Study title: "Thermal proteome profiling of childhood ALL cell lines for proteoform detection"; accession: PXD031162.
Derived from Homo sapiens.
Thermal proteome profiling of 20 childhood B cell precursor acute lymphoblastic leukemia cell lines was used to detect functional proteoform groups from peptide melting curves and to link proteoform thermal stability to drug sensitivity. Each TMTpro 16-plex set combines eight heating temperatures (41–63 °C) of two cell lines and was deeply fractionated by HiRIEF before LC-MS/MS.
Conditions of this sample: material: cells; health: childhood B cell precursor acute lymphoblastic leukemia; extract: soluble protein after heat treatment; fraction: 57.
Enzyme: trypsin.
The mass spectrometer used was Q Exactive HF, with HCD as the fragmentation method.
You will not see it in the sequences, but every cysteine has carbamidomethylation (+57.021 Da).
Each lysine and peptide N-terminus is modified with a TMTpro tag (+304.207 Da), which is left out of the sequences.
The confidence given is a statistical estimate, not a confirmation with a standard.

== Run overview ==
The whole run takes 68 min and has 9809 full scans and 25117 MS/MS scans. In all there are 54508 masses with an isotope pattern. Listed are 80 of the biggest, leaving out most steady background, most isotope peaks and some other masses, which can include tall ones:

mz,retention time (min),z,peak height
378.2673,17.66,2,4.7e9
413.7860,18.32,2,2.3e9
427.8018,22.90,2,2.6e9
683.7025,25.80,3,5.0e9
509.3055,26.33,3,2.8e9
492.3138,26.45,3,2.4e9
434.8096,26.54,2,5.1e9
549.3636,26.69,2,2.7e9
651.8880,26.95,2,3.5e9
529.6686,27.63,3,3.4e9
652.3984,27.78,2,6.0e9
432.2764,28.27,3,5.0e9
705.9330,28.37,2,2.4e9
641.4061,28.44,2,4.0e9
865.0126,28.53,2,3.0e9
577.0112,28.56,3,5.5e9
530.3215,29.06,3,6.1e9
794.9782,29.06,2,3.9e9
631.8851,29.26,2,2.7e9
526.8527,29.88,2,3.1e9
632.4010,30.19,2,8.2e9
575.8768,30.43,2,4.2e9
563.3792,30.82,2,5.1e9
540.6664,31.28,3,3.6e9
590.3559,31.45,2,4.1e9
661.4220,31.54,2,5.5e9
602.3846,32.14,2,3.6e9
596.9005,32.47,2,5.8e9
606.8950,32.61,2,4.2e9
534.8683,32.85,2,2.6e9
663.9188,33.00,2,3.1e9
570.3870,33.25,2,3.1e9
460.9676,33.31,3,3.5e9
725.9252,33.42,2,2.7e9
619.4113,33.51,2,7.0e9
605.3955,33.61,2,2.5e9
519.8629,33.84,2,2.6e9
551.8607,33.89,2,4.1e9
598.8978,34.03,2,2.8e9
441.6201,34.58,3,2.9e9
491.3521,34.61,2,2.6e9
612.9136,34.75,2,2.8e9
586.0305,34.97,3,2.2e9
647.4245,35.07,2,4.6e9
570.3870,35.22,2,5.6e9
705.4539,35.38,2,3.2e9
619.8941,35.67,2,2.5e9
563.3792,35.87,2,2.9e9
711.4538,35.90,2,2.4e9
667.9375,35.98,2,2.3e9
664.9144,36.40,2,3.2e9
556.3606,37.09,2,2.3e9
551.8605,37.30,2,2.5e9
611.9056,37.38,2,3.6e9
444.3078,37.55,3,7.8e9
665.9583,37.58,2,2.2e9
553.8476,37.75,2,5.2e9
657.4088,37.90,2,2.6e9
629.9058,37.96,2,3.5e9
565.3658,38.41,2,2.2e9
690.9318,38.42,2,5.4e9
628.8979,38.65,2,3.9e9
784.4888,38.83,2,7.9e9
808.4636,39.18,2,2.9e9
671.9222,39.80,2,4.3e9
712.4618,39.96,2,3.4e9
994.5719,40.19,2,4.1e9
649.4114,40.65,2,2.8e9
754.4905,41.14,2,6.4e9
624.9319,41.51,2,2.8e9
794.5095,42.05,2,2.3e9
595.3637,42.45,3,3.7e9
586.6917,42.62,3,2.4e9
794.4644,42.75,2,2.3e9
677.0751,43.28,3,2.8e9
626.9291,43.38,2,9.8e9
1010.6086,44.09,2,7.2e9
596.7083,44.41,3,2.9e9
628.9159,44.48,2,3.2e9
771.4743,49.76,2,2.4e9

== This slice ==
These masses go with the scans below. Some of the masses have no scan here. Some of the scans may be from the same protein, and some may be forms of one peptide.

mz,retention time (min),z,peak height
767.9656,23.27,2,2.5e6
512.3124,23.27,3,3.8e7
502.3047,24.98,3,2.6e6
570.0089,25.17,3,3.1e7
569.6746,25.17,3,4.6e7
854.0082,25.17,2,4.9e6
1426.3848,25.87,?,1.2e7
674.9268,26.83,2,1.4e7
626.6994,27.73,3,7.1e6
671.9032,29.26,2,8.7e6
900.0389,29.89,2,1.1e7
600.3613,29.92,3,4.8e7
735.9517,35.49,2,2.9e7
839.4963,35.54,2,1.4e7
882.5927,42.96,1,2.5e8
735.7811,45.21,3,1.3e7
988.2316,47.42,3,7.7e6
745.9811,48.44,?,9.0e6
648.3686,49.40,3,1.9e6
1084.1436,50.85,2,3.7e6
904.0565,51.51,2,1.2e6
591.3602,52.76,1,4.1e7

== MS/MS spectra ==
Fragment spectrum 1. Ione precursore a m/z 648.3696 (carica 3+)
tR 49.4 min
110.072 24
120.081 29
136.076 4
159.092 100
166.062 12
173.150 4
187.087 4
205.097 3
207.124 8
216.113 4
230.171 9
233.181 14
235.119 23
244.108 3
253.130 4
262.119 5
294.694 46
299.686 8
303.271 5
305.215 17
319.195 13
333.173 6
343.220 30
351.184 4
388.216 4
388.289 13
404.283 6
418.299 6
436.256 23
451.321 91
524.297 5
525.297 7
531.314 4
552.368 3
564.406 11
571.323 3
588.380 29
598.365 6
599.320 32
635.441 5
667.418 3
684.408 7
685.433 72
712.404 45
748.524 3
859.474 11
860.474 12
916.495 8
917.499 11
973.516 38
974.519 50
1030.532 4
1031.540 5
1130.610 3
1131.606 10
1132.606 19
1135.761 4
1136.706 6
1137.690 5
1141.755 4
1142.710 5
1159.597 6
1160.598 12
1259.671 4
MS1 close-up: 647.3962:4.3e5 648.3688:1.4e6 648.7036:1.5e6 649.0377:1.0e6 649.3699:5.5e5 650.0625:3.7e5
Interpretation: MYIFGGWVPHK
ID confidence: near certain
Peak annotations:
110.072 24 = imm. H
120.081 29 = imm. F
136.076 4 = imm. Y
159.092 100 = imm. W
166.062 12 = ?
173.150 4 = ?
187.087 4 = ?
205.097 3 = int FG
207.124 8 = int PH-CO
216.113 4 = int GW-CO
230.171 9 = ?
233.181 14 = ?
235.119 23 = int PH
244.108 3 = int GW
253.130 4 = ?
262.119 5 = int FGG
294.694 46 = y2²⁺
299.686 8 = ?
303.271 5 = ?
305.215 17 = whole tag
319.195 13 = ?
333.173 6 = ?
343.220 30 = y3²⁺
351.184 4 = ?
388.216 4 = ?
388.289 13 = ?
404.283 6 = ?
418.299 6 = ?
436.256 23 = b1
451.321 91 = y1
524.297 5 = ?
525.297 7 = ?
531.314 4 = ?
552.368 3 = ?
564.406 11 = ?
571.323 3 = a2
588.380 29 = y2
598.365 6 = ?
599.320 32 = b2
635.441 5 = ?
667.418 3 = y3-H2O
684.408 7 = a3
685.433 72 = y3
712.404 45 = b3
748.524 3 = ?
859.474 11 = b4
860.474 12 = b4 isotope
916.495 8 = b5
917.499 11 = ?
973.516 38 = b6
974.519 50 = ?
1030.532 4 = ?
1031.540 5 = ?
1130.610 3 = ?
1131.606 10 = a7
1132.606 19 = ?
1135.761 4 = ?
1136.706 6 = ?
1137.690 5 = ?
1141.755 4 = ?
1142.710 5 = ?
1159.597 6 = b7
1160.598 12 = ?
1259.671 4 = ?

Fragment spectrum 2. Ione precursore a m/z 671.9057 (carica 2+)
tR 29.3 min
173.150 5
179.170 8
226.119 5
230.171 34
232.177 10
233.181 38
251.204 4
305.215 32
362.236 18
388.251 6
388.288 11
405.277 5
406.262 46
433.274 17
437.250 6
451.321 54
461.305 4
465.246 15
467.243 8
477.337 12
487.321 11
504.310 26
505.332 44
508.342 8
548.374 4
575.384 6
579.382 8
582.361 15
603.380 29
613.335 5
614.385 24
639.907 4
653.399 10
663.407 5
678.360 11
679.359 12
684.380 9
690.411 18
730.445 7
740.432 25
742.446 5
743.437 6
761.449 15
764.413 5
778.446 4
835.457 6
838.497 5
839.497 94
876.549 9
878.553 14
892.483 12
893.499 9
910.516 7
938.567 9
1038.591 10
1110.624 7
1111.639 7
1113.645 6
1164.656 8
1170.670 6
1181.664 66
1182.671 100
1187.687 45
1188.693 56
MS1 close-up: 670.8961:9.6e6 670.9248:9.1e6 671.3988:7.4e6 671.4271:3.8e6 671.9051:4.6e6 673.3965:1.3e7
Interpretation: GAAVSAMK
ID confidence: near certain
Peak annotations:
173.150 5 = ?
179.170 8 = ?
226.119 5 = ?
230.171 34 = ?
232.177 10 = ?
233.181 38 = ?
251.204 4 = ?
305.215 32 = whole tag
362.236 18 = b1
388.251 6 = ?
388.288 11 = ?
405.277 5 = a2
406.262 46 = ?
433.274 17 = b2
437.250 6 = ?
451.321 54 = y1
461.305 4 = ?
465.246 15 = ?
467.243 8 = ?
477.337 12 = ?
487.321 11 = ?
504.310 26 = b3
505.332 44 = ?
508.342 8 = ?
548.374 4 = ?
575.384 6 = a4
579.382 8 = ?
582.361 15 = y2
603.380 29 = b4
613.335 5 = ?
614.385 24 = ?
639.907 4 = ?
653.399 10 = y3
663.407 5 = ?
678.360 11 = ?
679.359 12 = ?
684.380 9 = ?
690.411 18 = b5
730.445 7 = ?
740.432 25 = y4
742.446 5 = ?
743.437 6 = b6-H2O
761.449 15 = b6
764.413 5 = ?
778.446 4 = ?
835.457 6 = ?
838.497 5 = ?
839.497 94 = y5
876.549 9 = ?
878.553 14 = ?
892.483 12 = b7
893.499 9 = ?
910.516 7 = ?
938.567 9 = ?
1038.591 10 = ?
1110.624 7 = ?
1111.639 7 = ?
1113.645 6 = ?
1164.656 8 = ?
1170.670 6 = ?
1181.664 66 = ?
1182.671 100 = ?
1187.687 45 = ?
1188.693 56 = ?

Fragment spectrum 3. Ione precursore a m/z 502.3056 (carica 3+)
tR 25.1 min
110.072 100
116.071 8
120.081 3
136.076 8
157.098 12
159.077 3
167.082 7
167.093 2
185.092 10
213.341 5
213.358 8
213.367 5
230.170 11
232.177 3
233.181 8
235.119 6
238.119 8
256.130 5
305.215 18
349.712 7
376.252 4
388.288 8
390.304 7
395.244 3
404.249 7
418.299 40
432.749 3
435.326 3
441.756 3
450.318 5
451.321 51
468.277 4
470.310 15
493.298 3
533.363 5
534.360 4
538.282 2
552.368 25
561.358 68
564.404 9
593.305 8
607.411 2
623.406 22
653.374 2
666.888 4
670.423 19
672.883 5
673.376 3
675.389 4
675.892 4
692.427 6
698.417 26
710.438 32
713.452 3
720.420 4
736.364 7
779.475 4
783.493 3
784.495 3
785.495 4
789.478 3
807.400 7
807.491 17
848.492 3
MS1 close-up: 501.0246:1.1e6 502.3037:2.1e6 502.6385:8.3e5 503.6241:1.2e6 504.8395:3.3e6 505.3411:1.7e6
Interpretation: LE[Methyl]HPSATK
ID confidence: very likely
Peak annotations:
110.072 100 = imm. H
116.071 8 = ?
120.081 3 = ?
136.076 8 = ?
157.098 12 = int PS-CO
159.077 3 = int SA
167.082 7 = int PS-H2O
167.093 2 = ?
185.092 10 = int PS
213.341 5 = ?
213.358 8 = ?
213.367 5 = ?
230.170 11 = ?
232.177 3 = ?
233.181 8 = ?
235.119 6 = int HP
238.119 8 = int PSA-H2O
256.130 5 = int PSA
305.215 18 = whole tag
349.712 7 = b3²⁺
376.252 4 = ?
388.288 8 = ?
390.304 7 = a1
395.244 3 = y5-H2O²⁺
404.249 7 = y5²⁺
418.299 40 = b1
432.749 3 = b5-H2O²⁺
435.326 3 = ?
441.756 3 = b5²⁺
450.318 5 = ?
451.321 51 = y1
468.277 4 = ?
470.310 15 = ?
493.298 3 = ?
533.363 5 = a2
534.360 4 = y2-H2O
538.282 2 = ?
552.368 25 = y2
561.358 68 = b2
564.404 9 = ?
593.305 8 = ?
607.411 2 = ?
623.406 22 = y3
653.374 2 = ?
666.888 4 = ?
670.423 19 = a3
672.883 5 = ?
673.376 3 = ?
675.389 4 = ?
675.892 4 = ?
692.427 6 = y4-H2O
698.417 26 = b3
710.438 32 = y4
713.452 3 = ?
720.420 4 = ?
736.364 7 = ?
779.475 4 = ?
783.493 3 = ?
784.495 3 = ?
785.495 4 = ?
789.478 3 = y5-H2O
807.400 7 = ?
807.491 17 = y5
848.492 3 = ?

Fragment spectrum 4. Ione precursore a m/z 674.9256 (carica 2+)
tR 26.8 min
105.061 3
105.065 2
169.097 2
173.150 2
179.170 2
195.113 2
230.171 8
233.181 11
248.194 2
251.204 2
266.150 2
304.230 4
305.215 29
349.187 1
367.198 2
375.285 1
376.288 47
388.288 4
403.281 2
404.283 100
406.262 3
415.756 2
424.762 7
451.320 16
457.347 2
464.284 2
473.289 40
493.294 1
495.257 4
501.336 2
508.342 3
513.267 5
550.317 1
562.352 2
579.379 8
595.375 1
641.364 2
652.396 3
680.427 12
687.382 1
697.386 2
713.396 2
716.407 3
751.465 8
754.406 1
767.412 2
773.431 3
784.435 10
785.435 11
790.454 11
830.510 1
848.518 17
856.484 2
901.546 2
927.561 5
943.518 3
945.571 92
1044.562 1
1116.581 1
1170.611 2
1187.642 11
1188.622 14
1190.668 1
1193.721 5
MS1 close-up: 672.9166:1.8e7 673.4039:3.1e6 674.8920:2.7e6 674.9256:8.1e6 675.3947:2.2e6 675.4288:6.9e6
Interpretation: VPPATQK
ID confidence: near certain
Peak annotations:
105.061 3 = ?
105.065 2 = ?
169.097 2 = int PA
173.150 2 = ?
179.170 2 = ?
195.113 2 = int PP
230.171 8 = ?
233.181 11 = ?
248.194 2 = ?
251.204 2 = ?
266.150 2 = int PPA
304.230 4 = ?
305.215 29 = whole tag
349.187 1 = ?
367.198 2 = int PPAT
375.285 1 = ?
376.288 47 = a1
388.288 4 = ?
403.281 2 = ?
404.283 100 = b1
406.262 3 = ?
415.756 2 = y5-H2O²⁺
424.762 7 = y5²⁺
451.320 16 = y1
457.347 2 = ?
464.284 2 = y6-H2O²⁺
473.289 40 = y6²⁺
493.294 1 = ?
495.257 4 = int PPATQ
501.336 2 = b2
508.342 3 = ?
513.267 5 = ?
550.317 1 = ?
562.352 2 = y2-NH3
579.379 8 = y2
595.375 1 = ?
641.364 2 = ?
652.396 3 = ?
680.427 12 = y3
687.382 1 = ?
697.386 2 = ?
713.396 2 = ?
716.407 3 = ?
751.465 8 = y4
754.406 1 = ?
767.412 2 = ?
773.431 3 = ?
784.435 10 = ?
785.435 11 = ?
790.454 11 = ?
830.510 1 = y5-H2O
848.518 17 = y5
856.484 2 = ?
901.546 2 = ?
927.561 5 = y6-H2O
943.518 3 = ?
945.571 92 = y6
1044.562 1 = ?
1116.581 1 = ?
1170.611 2 = ?
1187.642 11 = ?
1188.622 14 = ?
1190.668 1 = ?
1193.721 5 = ?

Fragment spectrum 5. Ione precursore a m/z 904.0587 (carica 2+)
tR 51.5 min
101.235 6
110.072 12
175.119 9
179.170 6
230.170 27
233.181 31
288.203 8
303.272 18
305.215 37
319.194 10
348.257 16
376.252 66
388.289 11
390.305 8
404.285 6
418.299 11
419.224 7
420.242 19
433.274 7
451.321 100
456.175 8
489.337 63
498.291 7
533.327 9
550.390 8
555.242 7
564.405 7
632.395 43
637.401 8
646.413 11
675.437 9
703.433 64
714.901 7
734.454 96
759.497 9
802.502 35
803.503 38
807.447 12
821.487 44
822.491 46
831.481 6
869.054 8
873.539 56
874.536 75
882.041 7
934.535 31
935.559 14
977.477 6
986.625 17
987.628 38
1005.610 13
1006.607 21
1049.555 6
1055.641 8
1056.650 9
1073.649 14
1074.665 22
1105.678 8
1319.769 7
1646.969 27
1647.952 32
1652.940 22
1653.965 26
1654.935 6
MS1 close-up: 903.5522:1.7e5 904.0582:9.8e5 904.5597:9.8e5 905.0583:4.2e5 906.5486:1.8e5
Interpretation: AIE[Methyl]AVAISPWK
ID confidence: very likely
Peak annotations:
101.235 6 = ?
110.072 12 = ?
175.119 9 = ?
179.170 6 = ?
230.170 27 = ?
233.181 31 = ?
288.203 8 = ?
303.272 18 = ?
305.215 37 = whole tag
319.194 10 = ?
348.257 16 = a1
376.252 66 = b1
388.289 11 = ?
390.305 8 = ?
404.285 6 = ?
418.299 11 = ?
419.224 7 = ?
420.242 19 = ?
433.274 7 = ?
451.321 100 = y1
456.175 8 = ?
489.337 63 = b2
498.291 7 = ?
533.327 9 = ?
550.390 8 = ?
555.242 7 = ?
564.405 7 = ?
632.395 43 = b3
637.401 8 = y2
646.413 11 = ?
675.437 9 = a4
703.433 64 = b4
714.901 7 = ?
734.454 96 = y3
759.497 9 = ?
802.502 35 = b5
803.503 38 = ?
807.447 12 = ?
821.487 44 = y4
822.491 46 = y4 isotope
831.481 6 = ?
869.054 8 = ?
873.539 56 = b6
874.536 75 = ?
882.041 7 = ?
934.535 31 = ?
935.559 14 = ?
977.477 6 = ?
986.625 17 = b7
987.628 38 = ?
1005.610 13 = y6
1006.607 21 = ?
1049.555 6 = ?
1055.641 8 = b8-H2O
1056.650 9 = b8-H2O isotope
1073.649 14 = b8
1074.665 22 = ?
1105.678 8 = ?
1319.769 7 = ?
1646.969 27 = ?
1647.952 32 = ?
1652.940 22 = ?
1653.965 26 = ?
1654.935 6 = ?

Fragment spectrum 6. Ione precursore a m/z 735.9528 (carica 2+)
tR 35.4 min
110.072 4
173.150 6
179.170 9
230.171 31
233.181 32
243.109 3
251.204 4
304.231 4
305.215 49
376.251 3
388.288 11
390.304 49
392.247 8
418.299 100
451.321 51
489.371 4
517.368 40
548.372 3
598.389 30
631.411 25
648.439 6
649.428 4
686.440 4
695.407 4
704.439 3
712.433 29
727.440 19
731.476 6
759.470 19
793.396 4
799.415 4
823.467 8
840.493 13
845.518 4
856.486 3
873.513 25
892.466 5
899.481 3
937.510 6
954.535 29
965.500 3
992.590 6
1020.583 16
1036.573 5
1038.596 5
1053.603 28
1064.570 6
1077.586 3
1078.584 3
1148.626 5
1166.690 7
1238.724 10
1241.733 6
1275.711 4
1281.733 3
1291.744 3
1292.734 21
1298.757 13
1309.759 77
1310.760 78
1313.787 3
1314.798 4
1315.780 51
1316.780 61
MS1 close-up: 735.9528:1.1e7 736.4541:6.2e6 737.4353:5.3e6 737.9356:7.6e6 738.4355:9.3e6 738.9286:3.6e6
Interpretation: IVNQNFK
ID confidence: near certain
Peak annotations:
110.072 4 = ?
173.150 6 = ?
179.170 9 = ?
230.171 31 = ?
233.181 32 = ?
243.109 3 = int NQ
251.204 4 = ?
304.231 4 = ?
305.215 49 = whole tag
376.251 3 = ?
388.288 11 = ?
390.304 49 = a1
392.247 8 = ?
418.299 100 = b1
451.321 51 = y1
489.371 4 = a2
517.368 40 = b2
548.372 3 = ?
598.389 30 = y2
631.411 25 = b3
648.439 6 = ?
649.428 4 = ?
686.440 4 = ?
695.407 4 = y3-NH3
704.439 3 = ?
712.433 29 = y3
727.440 19 = precursor-NH3²⁺
731.476 6 = a4
759.470 19 = b4
793.396 4 = ?
799.415 4 = ?
823.467 8 = y4-NH3
840.493 13 = y4
845.518 4 = a5
856.486 3 = b5-NH3
873.513 25 = b5
892.466 5 = ?
899.481 3 = ?
937.510 6 = y5-NH3
954.535 29 = y5
965.500 3 = ?
992.590 6 = a6
1020.583 16 = b6
1036.573 5 = y6-NH3
1038.596 5 = ?
1053.603 28 = y6
1064.570 6 = ?
1077.586 3 = ?
1078.584 3 = ?
1148.626 5 = ?
1166.690 7 = ?
1238.724 10 = ?
1241.733 6 = ?
1275.711 4 = ?
1281.733 3 = ?
1291.744 3 = ?
1292.734 21 = ?
1298.757 13 = ?
1309.759 77 = ?
1310.760 78 = ?
1313.787 3 = ?
1314.798 4 = ?
1315.780 51 = ?
1316.780 61 = ?

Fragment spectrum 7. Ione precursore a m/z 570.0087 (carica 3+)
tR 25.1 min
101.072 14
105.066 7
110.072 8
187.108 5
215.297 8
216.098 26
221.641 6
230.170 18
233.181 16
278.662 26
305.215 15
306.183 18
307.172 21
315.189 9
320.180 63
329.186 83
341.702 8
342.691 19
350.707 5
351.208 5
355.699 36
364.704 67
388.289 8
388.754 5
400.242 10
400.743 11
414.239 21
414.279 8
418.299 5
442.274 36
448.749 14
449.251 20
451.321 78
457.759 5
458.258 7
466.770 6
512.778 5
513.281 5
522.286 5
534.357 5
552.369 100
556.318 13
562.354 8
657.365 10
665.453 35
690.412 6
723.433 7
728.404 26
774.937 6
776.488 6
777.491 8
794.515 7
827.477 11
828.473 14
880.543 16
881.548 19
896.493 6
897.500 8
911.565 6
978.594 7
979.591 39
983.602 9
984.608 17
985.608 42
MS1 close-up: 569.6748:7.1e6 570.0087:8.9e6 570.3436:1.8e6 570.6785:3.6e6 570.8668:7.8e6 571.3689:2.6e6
Interpretation: HNTAVSQLTK at M+1
ID confidence: near certain
Peak annotations:
101.072 14 = imm. Q
105.066 7 = ?
110.072 8 = imm. H
187.108 5 = int VS
215.297 8 = ?
216.098 26 = int NT
221.641 6 = b1²⁺
230.170 18 = ?
233.181 16 = ?
278.662 26 = b2²⁺
305.215 15 = whole tag
306.183 18 = ?
307.172 21 = ?
315.189 9 = ?
320.180 63 = b3-H2O²⁺
329.186 83 = b3²⁺
341.702 8 = ?
342.691 19 = ?
350.707 5 = ?
351.208 5 = ?
355.699 36 = b4-H2O²⁺
364.704 67 = b4²⁺
388.289 8 = ?
388.754 5 = ?
400.242 10 = ?
400.743 11 = ?
414.239 21 = b5²⁺
414.279 8 = a1
418.299 5 = ?
442.274 36 = b1
448.749 14 = b6-H2O²⁺
449.251 20 = b6-H2O²⁺ isotope
451.321 78 = y1
457.759 5 = b6²⁺
458.258 7 = b6²⁺ isotope
466.770 6 = ?
512.778 5 = b7-H2O²⁺
513.281 5 = b7-H2O²⁺ isotope
522.286 5 = ?
534.357 5 = y2-H2O
552.369 100 = y2
556.318 13 = b2
562.354 8 = ?
657.365 10 = b3
665.453 35 = y3
690.412 6 = ?
723.433 7 = ?
728.404 26 = b4
774.937 6 = ?
776.488 6 = y4-NH3
777.491 8 = y4-NH3 isotope
794.515 7 = ?
827.477 11 = b5
828.473 14 = b5 isotope
880.543 16 = y5
881.548 19 = y5 isotope
896.493 6 = b6-H2O
897.500 8 = b6-H2O isotope
911.565 6 = ?
978.594 7 = ?
979.591 39 = ?
983.602 9 = ?
984.608 17 = ?
985.608 42 = ?

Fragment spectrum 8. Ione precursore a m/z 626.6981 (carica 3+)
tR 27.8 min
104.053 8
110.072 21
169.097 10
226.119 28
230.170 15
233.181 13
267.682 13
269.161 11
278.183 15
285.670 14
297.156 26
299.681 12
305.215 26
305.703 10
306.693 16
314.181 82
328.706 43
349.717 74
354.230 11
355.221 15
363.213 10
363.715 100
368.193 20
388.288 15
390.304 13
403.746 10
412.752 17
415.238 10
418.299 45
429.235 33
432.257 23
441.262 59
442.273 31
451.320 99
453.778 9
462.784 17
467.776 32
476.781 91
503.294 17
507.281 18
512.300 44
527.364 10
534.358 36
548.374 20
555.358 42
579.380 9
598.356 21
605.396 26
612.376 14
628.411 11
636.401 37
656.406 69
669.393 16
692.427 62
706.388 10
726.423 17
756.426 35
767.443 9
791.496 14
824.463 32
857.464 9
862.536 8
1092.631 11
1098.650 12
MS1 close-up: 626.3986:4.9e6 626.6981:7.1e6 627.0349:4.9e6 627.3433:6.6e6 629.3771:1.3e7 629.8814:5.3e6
Interpretation: IHTPAGAAVSAM[Oxidation]K
ID confidence: near certain
Peak annotations:
104.053 8 = imm. M
110.072 21 = imm. H
169.097 10 = int PA
226.119 28 = int PAG
230.170 15 = ?
233.181 13 = ?
267.682 13 = y2-CH4SO²⁺
269.161 11 = ?
278.183 15 = b2²⁺
285.670 14 = ?
297.156 26 = int PAGA
299.681 12 = y2²⁺
305.215 26 = whole tag
305.703 10 = ?
306.693 16 = ?
314.181 82 = ?
328.706 43 = b3²⁺
349.717 74 = ?
354.230 11 = ?
355.221 15 = ?
363.213 10 = ?
363.715 100 = ?
368.193 20 = int PAGAA
388.288 15 = ?
390.304 13 = a1
403.746 10 = b5-H2O²⁺
412.752 17 = b5²⁺
415.238 10 = ?
418.299 45 = b1
429.235 33 = ?
432.257 23 = b6-H2O²⁺
441.262 59 = b6²⁺
442.273 31 = ?
451.320 99 = y1
453.778 9 = ?
462.784 17 = ?
467.776 32 = b7-H2O²⁺
476.781 91 = b7²⁺
503.294 17 = b8-H2O²⁺
507.281 18 = ?
512.300 44 = b8²⁺
527.364 10 = a2
534.358 36 = y2-CH4SO
548.374 20 = ?
555.358 42 = b2
579.380 9 = ?
598.356 21 = y2
605.396 26 = y3-CH4SO
612.376 14 = ?
628.411 11 = a3
636.401 37 = ?
656.406 69 = b3
669.393 16 = y3
692.427 62 = y4-CH4SO
706.388 10 = ?
726.423 17 = ?
756.426 35 = y4
767.443 9 = ?
791.496 14 = y5-CH4SO
824.463 32 = ?
857.464 9 = ?
862.536 8 = y6-CH4SO
1092.631 11 = ?
1098.650 12 = ?

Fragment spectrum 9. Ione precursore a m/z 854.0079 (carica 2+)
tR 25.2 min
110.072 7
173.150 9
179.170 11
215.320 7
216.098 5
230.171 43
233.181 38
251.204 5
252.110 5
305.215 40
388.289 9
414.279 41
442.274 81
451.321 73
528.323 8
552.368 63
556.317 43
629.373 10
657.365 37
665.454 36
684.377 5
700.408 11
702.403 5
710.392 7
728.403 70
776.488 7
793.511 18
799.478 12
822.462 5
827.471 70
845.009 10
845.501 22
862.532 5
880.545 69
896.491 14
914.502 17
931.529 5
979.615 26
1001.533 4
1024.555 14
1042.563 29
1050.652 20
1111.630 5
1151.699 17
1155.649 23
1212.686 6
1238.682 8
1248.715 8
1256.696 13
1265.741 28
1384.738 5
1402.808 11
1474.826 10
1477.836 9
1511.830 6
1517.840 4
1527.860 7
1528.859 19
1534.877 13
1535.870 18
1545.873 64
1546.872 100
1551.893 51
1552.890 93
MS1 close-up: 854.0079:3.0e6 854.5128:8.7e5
Interpretation: HNTAVSQLTK
ID confidence: near certain
Peak annotations:
110.072 7 = imm. H
173.150 9 = ?
179.170 11 = ?
215.320 7 = ?
216.098 5 = int NT
230.171 43 = ?
233.181 38 = ?
251.204 5 = ?
252.110 5 = ?
305.215 40 = whole tag
388.289 9 = ?
414.279 41 = a1
442.274 81 = b1
451.321 73 = y1
528.323 8 = a2
552.368 63 = y2
556.317 43 = b2
629.373 10 = a3
657.365 37 = b3
665.454 36 = y3
684.377 5 = ?
700.408 11 = a4
702.403 5 = ?
710.392 7 = b4-H2O
728.403 70 = b4
776.488 7 = y4-NH3
793.511 18 = y4
799.478 12 = a5
822.462 5 = ?
827.471 70 = b5
845.009 10 = precursor-H2O²⁺
845.501 22 = precursor-NH3²⁺
862.532 5 = y5-H2O
880.545 69 = y5
896.491 14 = b6-H2O
914.502 17 = b6
931.529 5 = ?
979.615 26 = y6
1001.533 4 = ?
1024.555 14 = b7-H2O
1042.563 29 = b7
1050.652 20 = y7
1111.630 5 = ?
1151.699 17 = y8
1155.649 23 = b8
1212.686 6 = ?
1238.682 8 = b9-H2O
1248.715 8 = y9-NH3
1256.696 13 = b9
1265.741 28 = y9
1384.738 5 = ?
1402.808 11 = ?
1474.826 10 = ?
1477.836 9 = ?
1511.830 6 = ?
1517.840 4 = ?
1527.860 7 = ?
1528.859 19 = ?
1534.877 13 = ?
1535.870 18 = ?
1545.873 64 = ?
1546.872 100 = ?
1551.893 51 = ?
1552.890 93 = ?

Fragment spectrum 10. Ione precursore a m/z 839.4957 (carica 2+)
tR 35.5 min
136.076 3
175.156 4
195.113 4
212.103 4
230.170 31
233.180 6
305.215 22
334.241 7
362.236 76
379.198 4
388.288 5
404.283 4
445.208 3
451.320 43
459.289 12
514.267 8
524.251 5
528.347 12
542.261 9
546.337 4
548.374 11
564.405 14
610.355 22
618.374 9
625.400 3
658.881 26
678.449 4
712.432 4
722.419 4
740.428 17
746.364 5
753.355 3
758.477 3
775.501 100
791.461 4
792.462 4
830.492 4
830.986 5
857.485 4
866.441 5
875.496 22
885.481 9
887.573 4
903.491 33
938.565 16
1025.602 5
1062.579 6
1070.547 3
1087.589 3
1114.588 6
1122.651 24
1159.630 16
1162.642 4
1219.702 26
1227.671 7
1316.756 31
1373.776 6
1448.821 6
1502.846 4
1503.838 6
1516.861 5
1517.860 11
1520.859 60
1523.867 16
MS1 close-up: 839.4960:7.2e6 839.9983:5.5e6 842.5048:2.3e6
Interpretation: GPPPSYPNLK
ID confidence: near certain
Peak annotations:
136.076 3 = imm. Y
175.156 4 = ?
195.113 4 = int PP
212.103 4 = int PN
230.170 31 = ?
233.180 6 = ?
305.215 22 = whole tag
334.241 7 = a1
362.236 76 = b1
379.198 4 = int PPPS
388.288 5 = ?
404.283 4 = ?
445.208 3 = int PPSY
451.320 43 = y1
459.289 12 = b2
514.267 8 = ?
524.251 5 = ?
528.347 12 = a3
542.261 9 = int PPPSY
546.337 4 = ?
548.374 11 = ?
564.405 14 = y2
610.355 22 = y8²⁺
618.374 9 = ?
625.400 3 = ?
658.881 26 = y9²⁺
678.449 4 = y3
712.432 4 = a5
722.419 4 = b5-H2O
740.428 17 = b5
746.364 5 = ?
753.355 3 = ?
758.477 3 = y4-NH3
775.501 100 = y4
791.461 4 = ?
792.462 4 = ?
830.492 4 = precursor-H2O²⁺
830.986 5 = precursor-NH3²⁺
857.485 4 = ?
866.441 5 = ?
875.496 22 = a6
885.481 9 = b6-H2O
887.573 4 = ?
903.491 33 = b6
938.565 16 = y5
1025.602 5 = y6
1062.579 6 = ?
1070.547 3 = ?
1087.589 3 = ?
1114.588 6 = b8
1122.651 24 = y7
1159.630 16 = ?
1162.642 4 = ?
1219.702 26 = y8
1227.671 7 = b9
1316.756 31 = y9
1373.776 6 = ?
1448.821 6 = ?
1502.846 4 = ?
1503.838 6 = ?
1516.861 5 = ?
1517.860 11 = ?
1520.859 60 = ?
1523.867 16 = ?

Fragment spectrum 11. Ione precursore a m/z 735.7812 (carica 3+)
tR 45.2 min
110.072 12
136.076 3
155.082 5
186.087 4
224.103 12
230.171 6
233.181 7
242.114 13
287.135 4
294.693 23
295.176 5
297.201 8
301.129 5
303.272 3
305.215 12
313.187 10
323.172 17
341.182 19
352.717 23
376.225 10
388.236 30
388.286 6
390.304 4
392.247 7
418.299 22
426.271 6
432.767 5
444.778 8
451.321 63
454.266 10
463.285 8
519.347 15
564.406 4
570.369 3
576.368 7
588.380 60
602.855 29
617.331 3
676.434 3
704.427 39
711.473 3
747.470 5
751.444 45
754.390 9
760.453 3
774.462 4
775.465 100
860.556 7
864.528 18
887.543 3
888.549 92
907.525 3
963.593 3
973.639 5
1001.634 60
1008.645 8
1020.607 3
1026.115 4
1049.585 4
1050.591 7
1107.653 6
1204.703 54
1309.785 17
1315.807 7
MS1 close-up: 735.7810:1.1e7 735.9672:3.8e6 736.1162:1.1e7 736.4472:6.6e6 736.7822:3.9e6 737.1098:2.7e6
Interpretation: LTGQALIPGSVIYHK
ID confidence: near certain
Peak annotations:
110.072 12 = imm. H
136.076 3 = imm. Y
155.082 5 = int PG
186.087 4 = int GQ
224.103 12 = int PGS-H2O
230.171 6 = ?
233.181 7 = ?
242.114 13 = int PGS
287.135 4 = int TGQ
294.693 23 = y2²⁺
295.176 5 = ?
297.201 8 = ?
301.129 5 = int YH
303.272 3 = ?
305.215 12 = whole tag
313.187 10 = int QAL
323.172 17 = ?
341.182 19 = int PGSV
352.717 23 = ?
376.225 10 = y3²⁺
388.236 30 = ?
388.286 6 = ?
390.304 4 = a1
392.247 7 = ?
418.299 22 = b1
426.271 6 = int QALI
432.767 5 = y4²⁺
444.778 8 = ?
451.321 63 = y1
454.266 10 = int PGSVI
463.285 8 = ?
519.347 15 = b2
564.406 4 = ?
570.369 3 = y2-H2O
576.368 7 = b3
588.380 60 = y2
602.855 29 = y8²⁺
617.331 3 = int PGSVIY
676.434 3 = a4
704.427 39 = b4
711.473 3 = ?
747.470 5 = a5
751.444 45 = y3
754.390 9 = ?
760.453 3 = ?
774.462 4 = ?
775.465 100 = b5
860.556 7 = a6
864.528 18 = y4
887.543 3 = ?
888.549 92 = b6
907.525 3 = ?
963.593 3 = y5
973.639 5 = a7
1001.634 60 = b7
1008.645 8 = ?
1020.607 3 = ?
1026.115 4 = ?
1049.585 4 = ?
1050.591 7 = ?
1107.653 6 = y7
1204.703 54 = y8
1309.785 17 = ?
1315.807 7 = ?

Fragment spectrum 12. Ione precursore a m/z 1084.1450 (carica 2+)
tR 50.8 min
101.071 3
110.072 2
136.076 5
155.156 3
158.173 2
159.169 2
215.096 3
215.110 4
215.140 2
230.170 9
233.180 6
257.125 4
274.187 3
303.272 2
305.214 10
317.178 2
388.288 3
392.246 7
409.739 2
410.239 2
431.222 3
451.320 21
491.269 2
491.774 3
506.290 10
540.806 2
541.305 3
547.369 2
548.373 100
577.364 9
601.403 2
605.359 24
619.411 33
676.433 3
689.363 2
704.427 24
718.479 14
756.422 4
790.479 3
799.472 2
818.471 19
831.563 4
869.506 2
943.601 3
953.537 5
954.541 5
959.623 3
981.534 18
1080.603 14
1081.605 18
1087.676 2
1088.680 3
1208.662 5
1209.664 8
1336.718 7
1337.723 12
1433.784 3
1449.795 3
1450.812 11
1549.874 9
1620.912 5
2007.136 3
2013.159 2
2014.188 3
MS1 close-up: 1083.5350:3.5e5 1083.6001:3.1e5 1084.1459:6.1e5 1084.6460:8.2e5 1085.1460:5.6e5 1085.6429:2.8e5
Interpretation: SNVVNYVQQIVAPK
ID confidence: near certain
Peak annotations:
101.071 3 = imm. Q
110.072 2 = ?
136.076 5 = imm. Y
155.156 3 = ?
158.173 2 = ?
159.169 2 = ?
215.096 3 = ?
215.110 4 = ?
215.140 2 = ?
230.170 9 = ?
233.180 6 = ?
257.125 4 = int QQ
274.187 3 = ?
303.272 2 = ?
305.214 10 = whole tag
317.178 2 = ?
388.288 3 = ?
392.246 7 = b1
409.739 2 = ?
410.239 2 = ?
431.222 3 = ?
451.320 21 = y1
491.269 2 = ?
491.774 3 = ?
506.290 10 = b2
540.806 2 = ?
541.305 3 = ?
547.369 2 = ?
548.373 100 = y2
577.364 9 = a3
601.403 2 = y3-H2O
605.359 24 = b3
619.411 33 = y3
676.433 3 = a4
689.363 2 = ?
704.427 24 = b4
718.479 14 = y4
756.422 4 = ?
790.479 3 = a5
799.472 2 = ?
818.471 19 = b5
831.563 4 = y5
869.506 2 = ?
943.601 3 = ?
953.537 5 = a6
954.541 5 = a6 isotope
959.623 3 = y6
981.534 18 = b6
1080.603 14 = b7
1081.605 18 = b7 isotope
1087.676 2 = y7
1088.680 3 = y7 isotope
1208.662 5 = b8
1209.664 8 = ?
1336.718 7 = b9
1337.723 12 = ?
1433.784 3 = ?
1449.795 3 = b10
1450.812 11 = ?
1549.874 9 = ?
1620.912 5 = ?
2007.136 3 = ?
2013.159 2 = ?
2014.188 3 = ?

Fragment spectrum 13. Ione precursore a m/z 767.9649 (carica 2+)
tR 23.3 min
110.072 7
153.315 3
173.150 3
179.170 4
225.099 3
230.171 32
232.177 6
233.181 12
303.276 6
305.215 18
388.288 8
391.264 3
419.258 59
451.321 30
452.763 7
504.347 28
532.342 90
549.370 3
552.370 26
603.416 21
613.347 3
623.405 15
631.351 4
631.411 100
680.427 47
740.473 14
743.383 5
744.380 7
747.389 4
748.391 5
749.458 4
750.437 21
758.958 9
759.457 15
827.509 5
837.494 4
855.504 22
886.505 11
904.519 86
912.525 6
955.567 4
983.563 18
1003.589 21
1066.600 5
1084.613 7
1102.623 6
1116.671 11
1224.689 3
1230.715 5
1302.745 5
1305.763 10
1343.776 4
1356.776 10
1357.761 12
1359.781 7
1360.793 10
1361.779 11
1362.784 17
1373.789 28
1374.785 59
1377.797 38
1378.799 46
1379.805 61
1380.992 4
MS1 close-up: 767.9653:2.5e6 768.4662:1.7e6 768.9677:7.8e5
Interpretation: NLVHSGATK
ID confidence: near certain
Peak annotations:
110.072 7 = imm. H
153.315 3 = ?
173.150 3 = ?
179.170 4 = ?
225.099 3 = int HS
230.171 32 = ?
232.177 6 = ?
233.181 12 = ?
303.276 6 = ?
305.215 18 = whole tag
388.288 8 = ?
391.264 3 = a1
419.258 59 = b1
451.321 30 = y1
452.763 7 = y6²⁺
504.347 28 = a2
532.342 90 = b2
549.370 3 = ?
552.370 26 = y2
603.416 21 = a3
613.347 3 = ?
623.405 15 = y3
631.351 4 = ?
631.411 100 = b3
680.427 47 = y4
740.473 14 = ?
743.383 5 = ?
744.380 7 = ?
747.389 4 = ?
748.391 5 = ?
749.458 4 = ?
750.437 21 = y5-NH3
758.958 9 = precursor-H2O²⁺
759.457 15 = precursor-NH3²⁺
827.509 5 = a5
837.494 4 = b5-H2O
855.504 22 = b5
886.505 11 = y6-H2O
904.519 86 = y6
912.525 6 = b6
955.567 4 = a7
983.563 18 = b7
1003.589 21 = y7
1066.600 5 = b8-H2O
1084.613 7 = b8
1102.623 6 = ?
1116.671 11 = y8
1224.689 3 = ?
1230.715 5 = ?
1302.745 5 = ?
1305.763 10 = ?
1343.776 4 = ?
1356.776 10 = ?
1357.761 12 = ?
1359.781 7 = ?
1360.793 10 = ?
1361.779 11 = ?
1362.784 17 = ?
1373.789 28 = ?
1374.785 59 = ?
1377.797 38 = ?
1378.799 46 = ?
1379.805 61 = ?
1380.992 4 = ?

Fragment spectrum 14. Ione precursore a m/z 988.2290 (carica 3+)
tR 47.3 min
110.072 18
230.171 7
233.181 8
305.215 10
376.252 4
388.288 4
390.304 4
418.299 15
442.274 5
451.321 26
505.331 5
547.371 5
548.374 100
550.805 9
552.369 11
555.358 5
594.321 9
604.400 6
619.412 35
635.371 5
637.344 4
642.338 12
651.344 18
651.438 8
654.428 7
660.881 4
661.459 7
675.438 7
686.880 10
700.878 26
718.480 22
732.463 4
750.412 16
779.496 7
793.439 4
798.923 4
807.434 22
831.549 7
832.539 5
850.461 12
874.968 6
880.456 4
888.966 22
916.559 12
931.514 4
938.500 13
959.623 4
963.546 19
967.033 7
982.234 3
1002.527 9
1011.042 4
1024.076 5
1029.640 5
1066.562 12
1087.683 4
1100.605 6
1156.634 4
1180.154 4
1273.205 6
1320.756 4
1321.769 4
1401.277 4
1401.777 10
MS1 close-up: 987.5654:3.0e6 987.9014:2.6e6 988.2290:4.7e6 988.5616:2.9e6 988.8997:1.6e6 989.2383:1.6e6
Compared with scan 12, the neutral mass is about 795.39 Da heavier. Recurring here: scan 12's y1, y2, y3, y4, y6 and y7.
Interpretation: ASTASQLHSNVVNYVQQIVAPK
ID confidence: near certain
Peak annotations:
110.072 18 = imm. H
230.171 7 = ?
233.181 8 = ?
305.215 10 = whole tag
376.252 4 = b1
388.288 4 = ?
390.304 4 = ?
418.299 15 = ?
442.274 5 = ?
451.321 26 = y1
505.331 5 = ?
547.371 5 = ?
548.374 100 = y2
550.805 9 = b8²⁺
552.369 11 = ?
555.358 5 = ?
594.321 9 = b9²⁺
604.400 6 = ?
619.412 35 = y3
635.371 5 = b4
637.344 4 = ?
642.338 12 = b10-H2O²⁺
651.344 18 = b10²⁺
651.438 8 = ?
654.428 7 = ?
660.881 4 = ?
661.459 7 = ?
675.438 7 = ?
686.880 10 = ?
700.878 26 = b11²⁺
718.480 22 = y4
732.463 4 = ?
750.412 16 = b12²⁺
779.496 7 = ?
793.439 4 = ?
798.923 4 = b13-NH3²⁺
807.434 22 = b13²⁺
831.549 7 = ?
832.539 5 = ?
850.461 12 = b6
874.968 6 = ?
880.456 4 = b14-NH3²⁺
888.966 22 = b14²⁺
916.559 12 = ?
931.514 4 = ?
938.500 13 = b15²⁺
959.623 4 = y6
963.546 19 = b7
967.033 7 = ?
982.234 3 = ?
1002.527 9 = b16²⁺
1011.042 4 = ?
1024.076 5 = ?
1029.640 5 = ?
1066.562 12 = b17²⁺
1087.683 4 = y7
1100.605 6 = b8
1156.634 4 = ?
1180.154 4 = ?
1273.205 6 = ?
1320.756 4 = ?
1321.769 4 = ?
1401.277 4 = ?
1401.777 10 = ?

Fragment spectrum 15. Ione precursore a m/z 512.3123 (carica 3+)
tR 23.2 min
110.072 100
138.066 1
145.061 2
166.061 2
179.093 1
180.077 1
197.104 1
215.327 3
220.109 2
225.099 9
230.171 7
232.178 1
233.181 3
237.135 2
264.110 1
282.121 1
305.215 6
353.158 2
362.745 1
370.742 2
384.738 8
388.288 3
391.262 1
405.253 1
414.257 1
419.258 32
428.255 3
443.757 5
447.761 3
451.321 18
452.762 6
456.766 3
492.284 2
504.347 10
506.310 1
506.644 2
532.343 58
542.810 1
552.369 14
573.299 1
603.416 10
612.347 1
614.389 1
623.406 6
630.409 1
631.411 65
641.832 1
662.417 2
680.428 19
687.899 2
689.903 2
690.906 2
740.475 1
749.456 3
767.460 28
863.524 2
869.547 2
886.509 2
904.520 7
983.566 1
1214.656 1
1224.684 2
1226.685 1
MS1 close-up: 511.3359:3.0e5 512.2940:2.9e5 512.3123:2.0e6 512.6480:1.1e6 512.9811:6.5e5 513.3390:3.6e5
The same neutral mass as scan 13, in a different charge state and at about the same time. Shared peaks include that scan's b3, b7, y1, y2, y3, y4, y6 and y6²⁺.
Interpretation: NLVHSGATK
ID confidence: near certain
Peak annotations:
110.072 100 = imm. H
138.066 1 = ?
145.061 2 = int SG
166.061 2 = ?
179.093 1 = ?
180.077 1 = ?
197.104 1 = int HS-CO
215.327 3 = ?
220.109 2 = ?
225.099 9 = int HS
230.171 7 = ?
232.178 1 = ?
233.181 3 = ?
237.135 2 = int VH
264.110 1 = int HSG-H2O
282.121 1 = int HSG
305.215 6 = whole tag
353.158 2 = int HSGA
362.745 1 = ?
370.742 2 = ?
384.738 8 = b4²⁺
388.288 3 = ?
391.262 1 = a1
405.253 1 = ?
414.257 1 = ?
419.258 32 = b1
428.255 3 = b5²⁺
443.757 5 = y6-H2O²⁺
447.761 3 = b6-H2O²⁺
451.321 18 = y1
452.762 6 = y6²⁺
456.766 3 = b6²⁺
492.284 2 = b7²⁺
504.347 10 = a2
506.310 1 = precursor-H2O³⁺
506.644 2 = precursor-H2O³⁺ isotope
532.343 58 = b2
542.810 1 = b8²⁺
552.369 14 = y2
573.299 1 = ?
603.416 10 = a3
612.347 1 = ?
614.389 1 = b3-NH3
623.406 6 = y3
630.409 1 = ?
631.411 65 = b3
641.832 1 = ?
662.417 2 = y4-H2O
680.428 19 = y4
687.899 2 = ?
689.903 2 = ?
690.906 2 = ?
740.475 1 = ?
749.456 3 = y5-H2O
767.460 28 = y5
863.524 2 = ?
869.547 2 = ?
886.509 2 = y6-H2O
904.520 7 = y6
983.566 1 = b7
1214.656 1 = ?
1224.684 2 = ?
1226.685 1 = ?

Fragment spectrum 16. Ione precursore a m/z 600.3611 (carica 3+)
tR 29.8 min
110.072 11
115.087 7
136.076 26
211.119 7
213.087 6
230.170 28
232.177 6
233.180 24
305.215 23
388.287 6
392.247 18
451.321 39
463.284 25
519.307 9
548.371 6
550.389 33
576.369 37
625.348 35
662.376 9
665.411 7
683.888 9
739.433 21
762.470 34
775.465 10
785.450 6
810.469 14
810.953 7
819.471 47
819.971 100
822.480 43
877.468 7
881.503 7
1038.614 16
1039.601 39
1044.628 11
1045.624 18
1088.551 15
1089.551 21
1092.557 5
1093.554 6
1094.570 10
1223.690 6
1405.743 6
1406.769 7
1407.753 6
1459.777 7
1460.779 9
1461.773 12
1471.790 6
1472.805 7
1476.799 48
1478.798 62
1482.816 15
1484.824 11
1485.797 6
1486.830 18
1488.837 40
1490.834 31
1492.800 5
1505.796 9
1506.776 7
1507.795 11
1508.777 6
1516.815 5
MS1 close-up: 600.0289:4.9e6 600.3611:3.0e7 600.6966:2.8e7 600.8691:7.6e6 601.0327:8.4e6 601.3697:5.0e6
Interpretation: SAIYAARPDVK
ID confidence: near certain
Peak annotations:
110.072 11 = ?
115.087 7 = ?
136.076 26 = imm. Y
211.119 7 = ?
213.087 6 = ?
230.170 28 = ?
232.177 6 = ?
233.180 24 = ?
305.215 23 = whole tag
388.287 6 = ?
392.247 18 = b1
451.321 39 = y1
463.284 25 = b2
519.307 9 = b7²⁺
548.371 6 = a3
550.389 33 = y2
576.369 37 = b3
625.348 35 = b9²⁺
662.376 9 = ?
665.411 7 = y3
683.888 9 = ?
739.433 21 = b4
762.470 34 = y4
775.465 10 = ?
785.450 6 = ?
810.469 14 = b5
810.953 7 = ?
819.471 47 = ?
819.971 100 = ?
822.480 43 = ?
877.468 7 = ?
881.503 7 = b6
1038.614 16 = ?
1039.601 39 = ?
1044.628 11 = ?
1045.624 18 = ?
1088.551 15 = ?
1089.551 21 = ?
1092.557 5 = ?
1093.554 6 = ?
1094.570 10 = ?
1223.690 6 = ?
1405.743 6 = ?
1406.769 7 = ?
1407.753 6 = ?
1459.777 7 = ?
1460.779 9 = ?
1461.773 12 = ?
1471.790 6 = ?
1472.805 7 = ?
1476.799 48 = ?
1478.798 62 = ?
1482.816 15 = ?
1484.824 11 = ?
1485.797 6 = ?
1486.830 18 = ?
1488.837 40 = ?
1490.834 31 = ?
1492.800 5 = ?
1505.796 9 = ?
1506.776 7 = ?
1507.795 11 = ?
1508.777 6 = ?
1516.815 5 = ?

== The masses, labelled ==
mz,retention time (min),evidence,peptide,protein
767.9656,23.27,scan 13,NLVHSGATK,BLMH
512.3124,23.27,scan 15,NLVHSGATK,BLMH
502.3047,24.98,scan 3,LE[Methyl]HPSATK,WDR26
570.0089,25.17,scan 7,HNTAVSQLTK at M+1,SMC4
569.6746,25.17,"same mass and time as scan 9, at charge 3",HNTAVSQLTK,SMC4
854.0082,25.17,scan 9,HNTAVSQLTK,SMC4
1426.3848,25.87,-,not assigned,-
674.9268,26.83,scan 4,VPPATQK,ST13P5 (or a close relative)
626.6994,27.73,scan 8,IHTPAGAAVSAM[Oxidation]K,ADD1
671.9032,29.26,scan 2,GAAVSAMK,ADD1
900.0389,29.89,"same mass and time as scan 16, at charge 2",SAIYAARPDVK,ADD1
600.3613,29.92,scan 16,SAIYAARPDVK,ADD1
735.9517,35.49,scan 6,IVNQNFK,SMC4
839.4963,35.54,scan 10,GPPPSYPNLK,SF3B2
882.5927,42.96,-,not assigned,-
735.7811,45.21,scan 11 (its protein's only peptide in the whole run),LTGQALIPGSVIYHK,MTFMT (rests on one peptide)
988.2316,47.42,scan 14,ASTASQLHSNVVNYVQQIVAPK,RNPEP
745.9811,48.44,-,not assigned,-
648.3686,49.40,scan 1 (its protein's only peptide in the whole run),MYIFGGWVPHK,HCFC2 (rests on one peptide)
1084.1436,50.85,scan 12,SNVVNYVQQIVAPK,RNPEP
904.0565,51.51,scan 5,AIE[Methyl]AVAISPWK,RNPEP
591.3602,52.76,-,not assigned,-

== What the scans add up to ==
- Scans 2, 8 and 16: 3 peptides of Alpha-adducin (ADD1, P35611). These scans cover residues 225-235 and 240-252 of its 737 residues.
- Scans 5, 12 and 14: 3 peptides of Aminopeptidase B (RNPEP, Q9H4A4). These scans cover residues 521-531 and 627-648 of its 650 residues.
- Scans 6, 7 and 9: 2 peptides of Structural maintenance of chromosomes protein 4 (SMC4, Q9NTJ3). These scans cover residues 87-93 and 513-522 of its 1288 residues.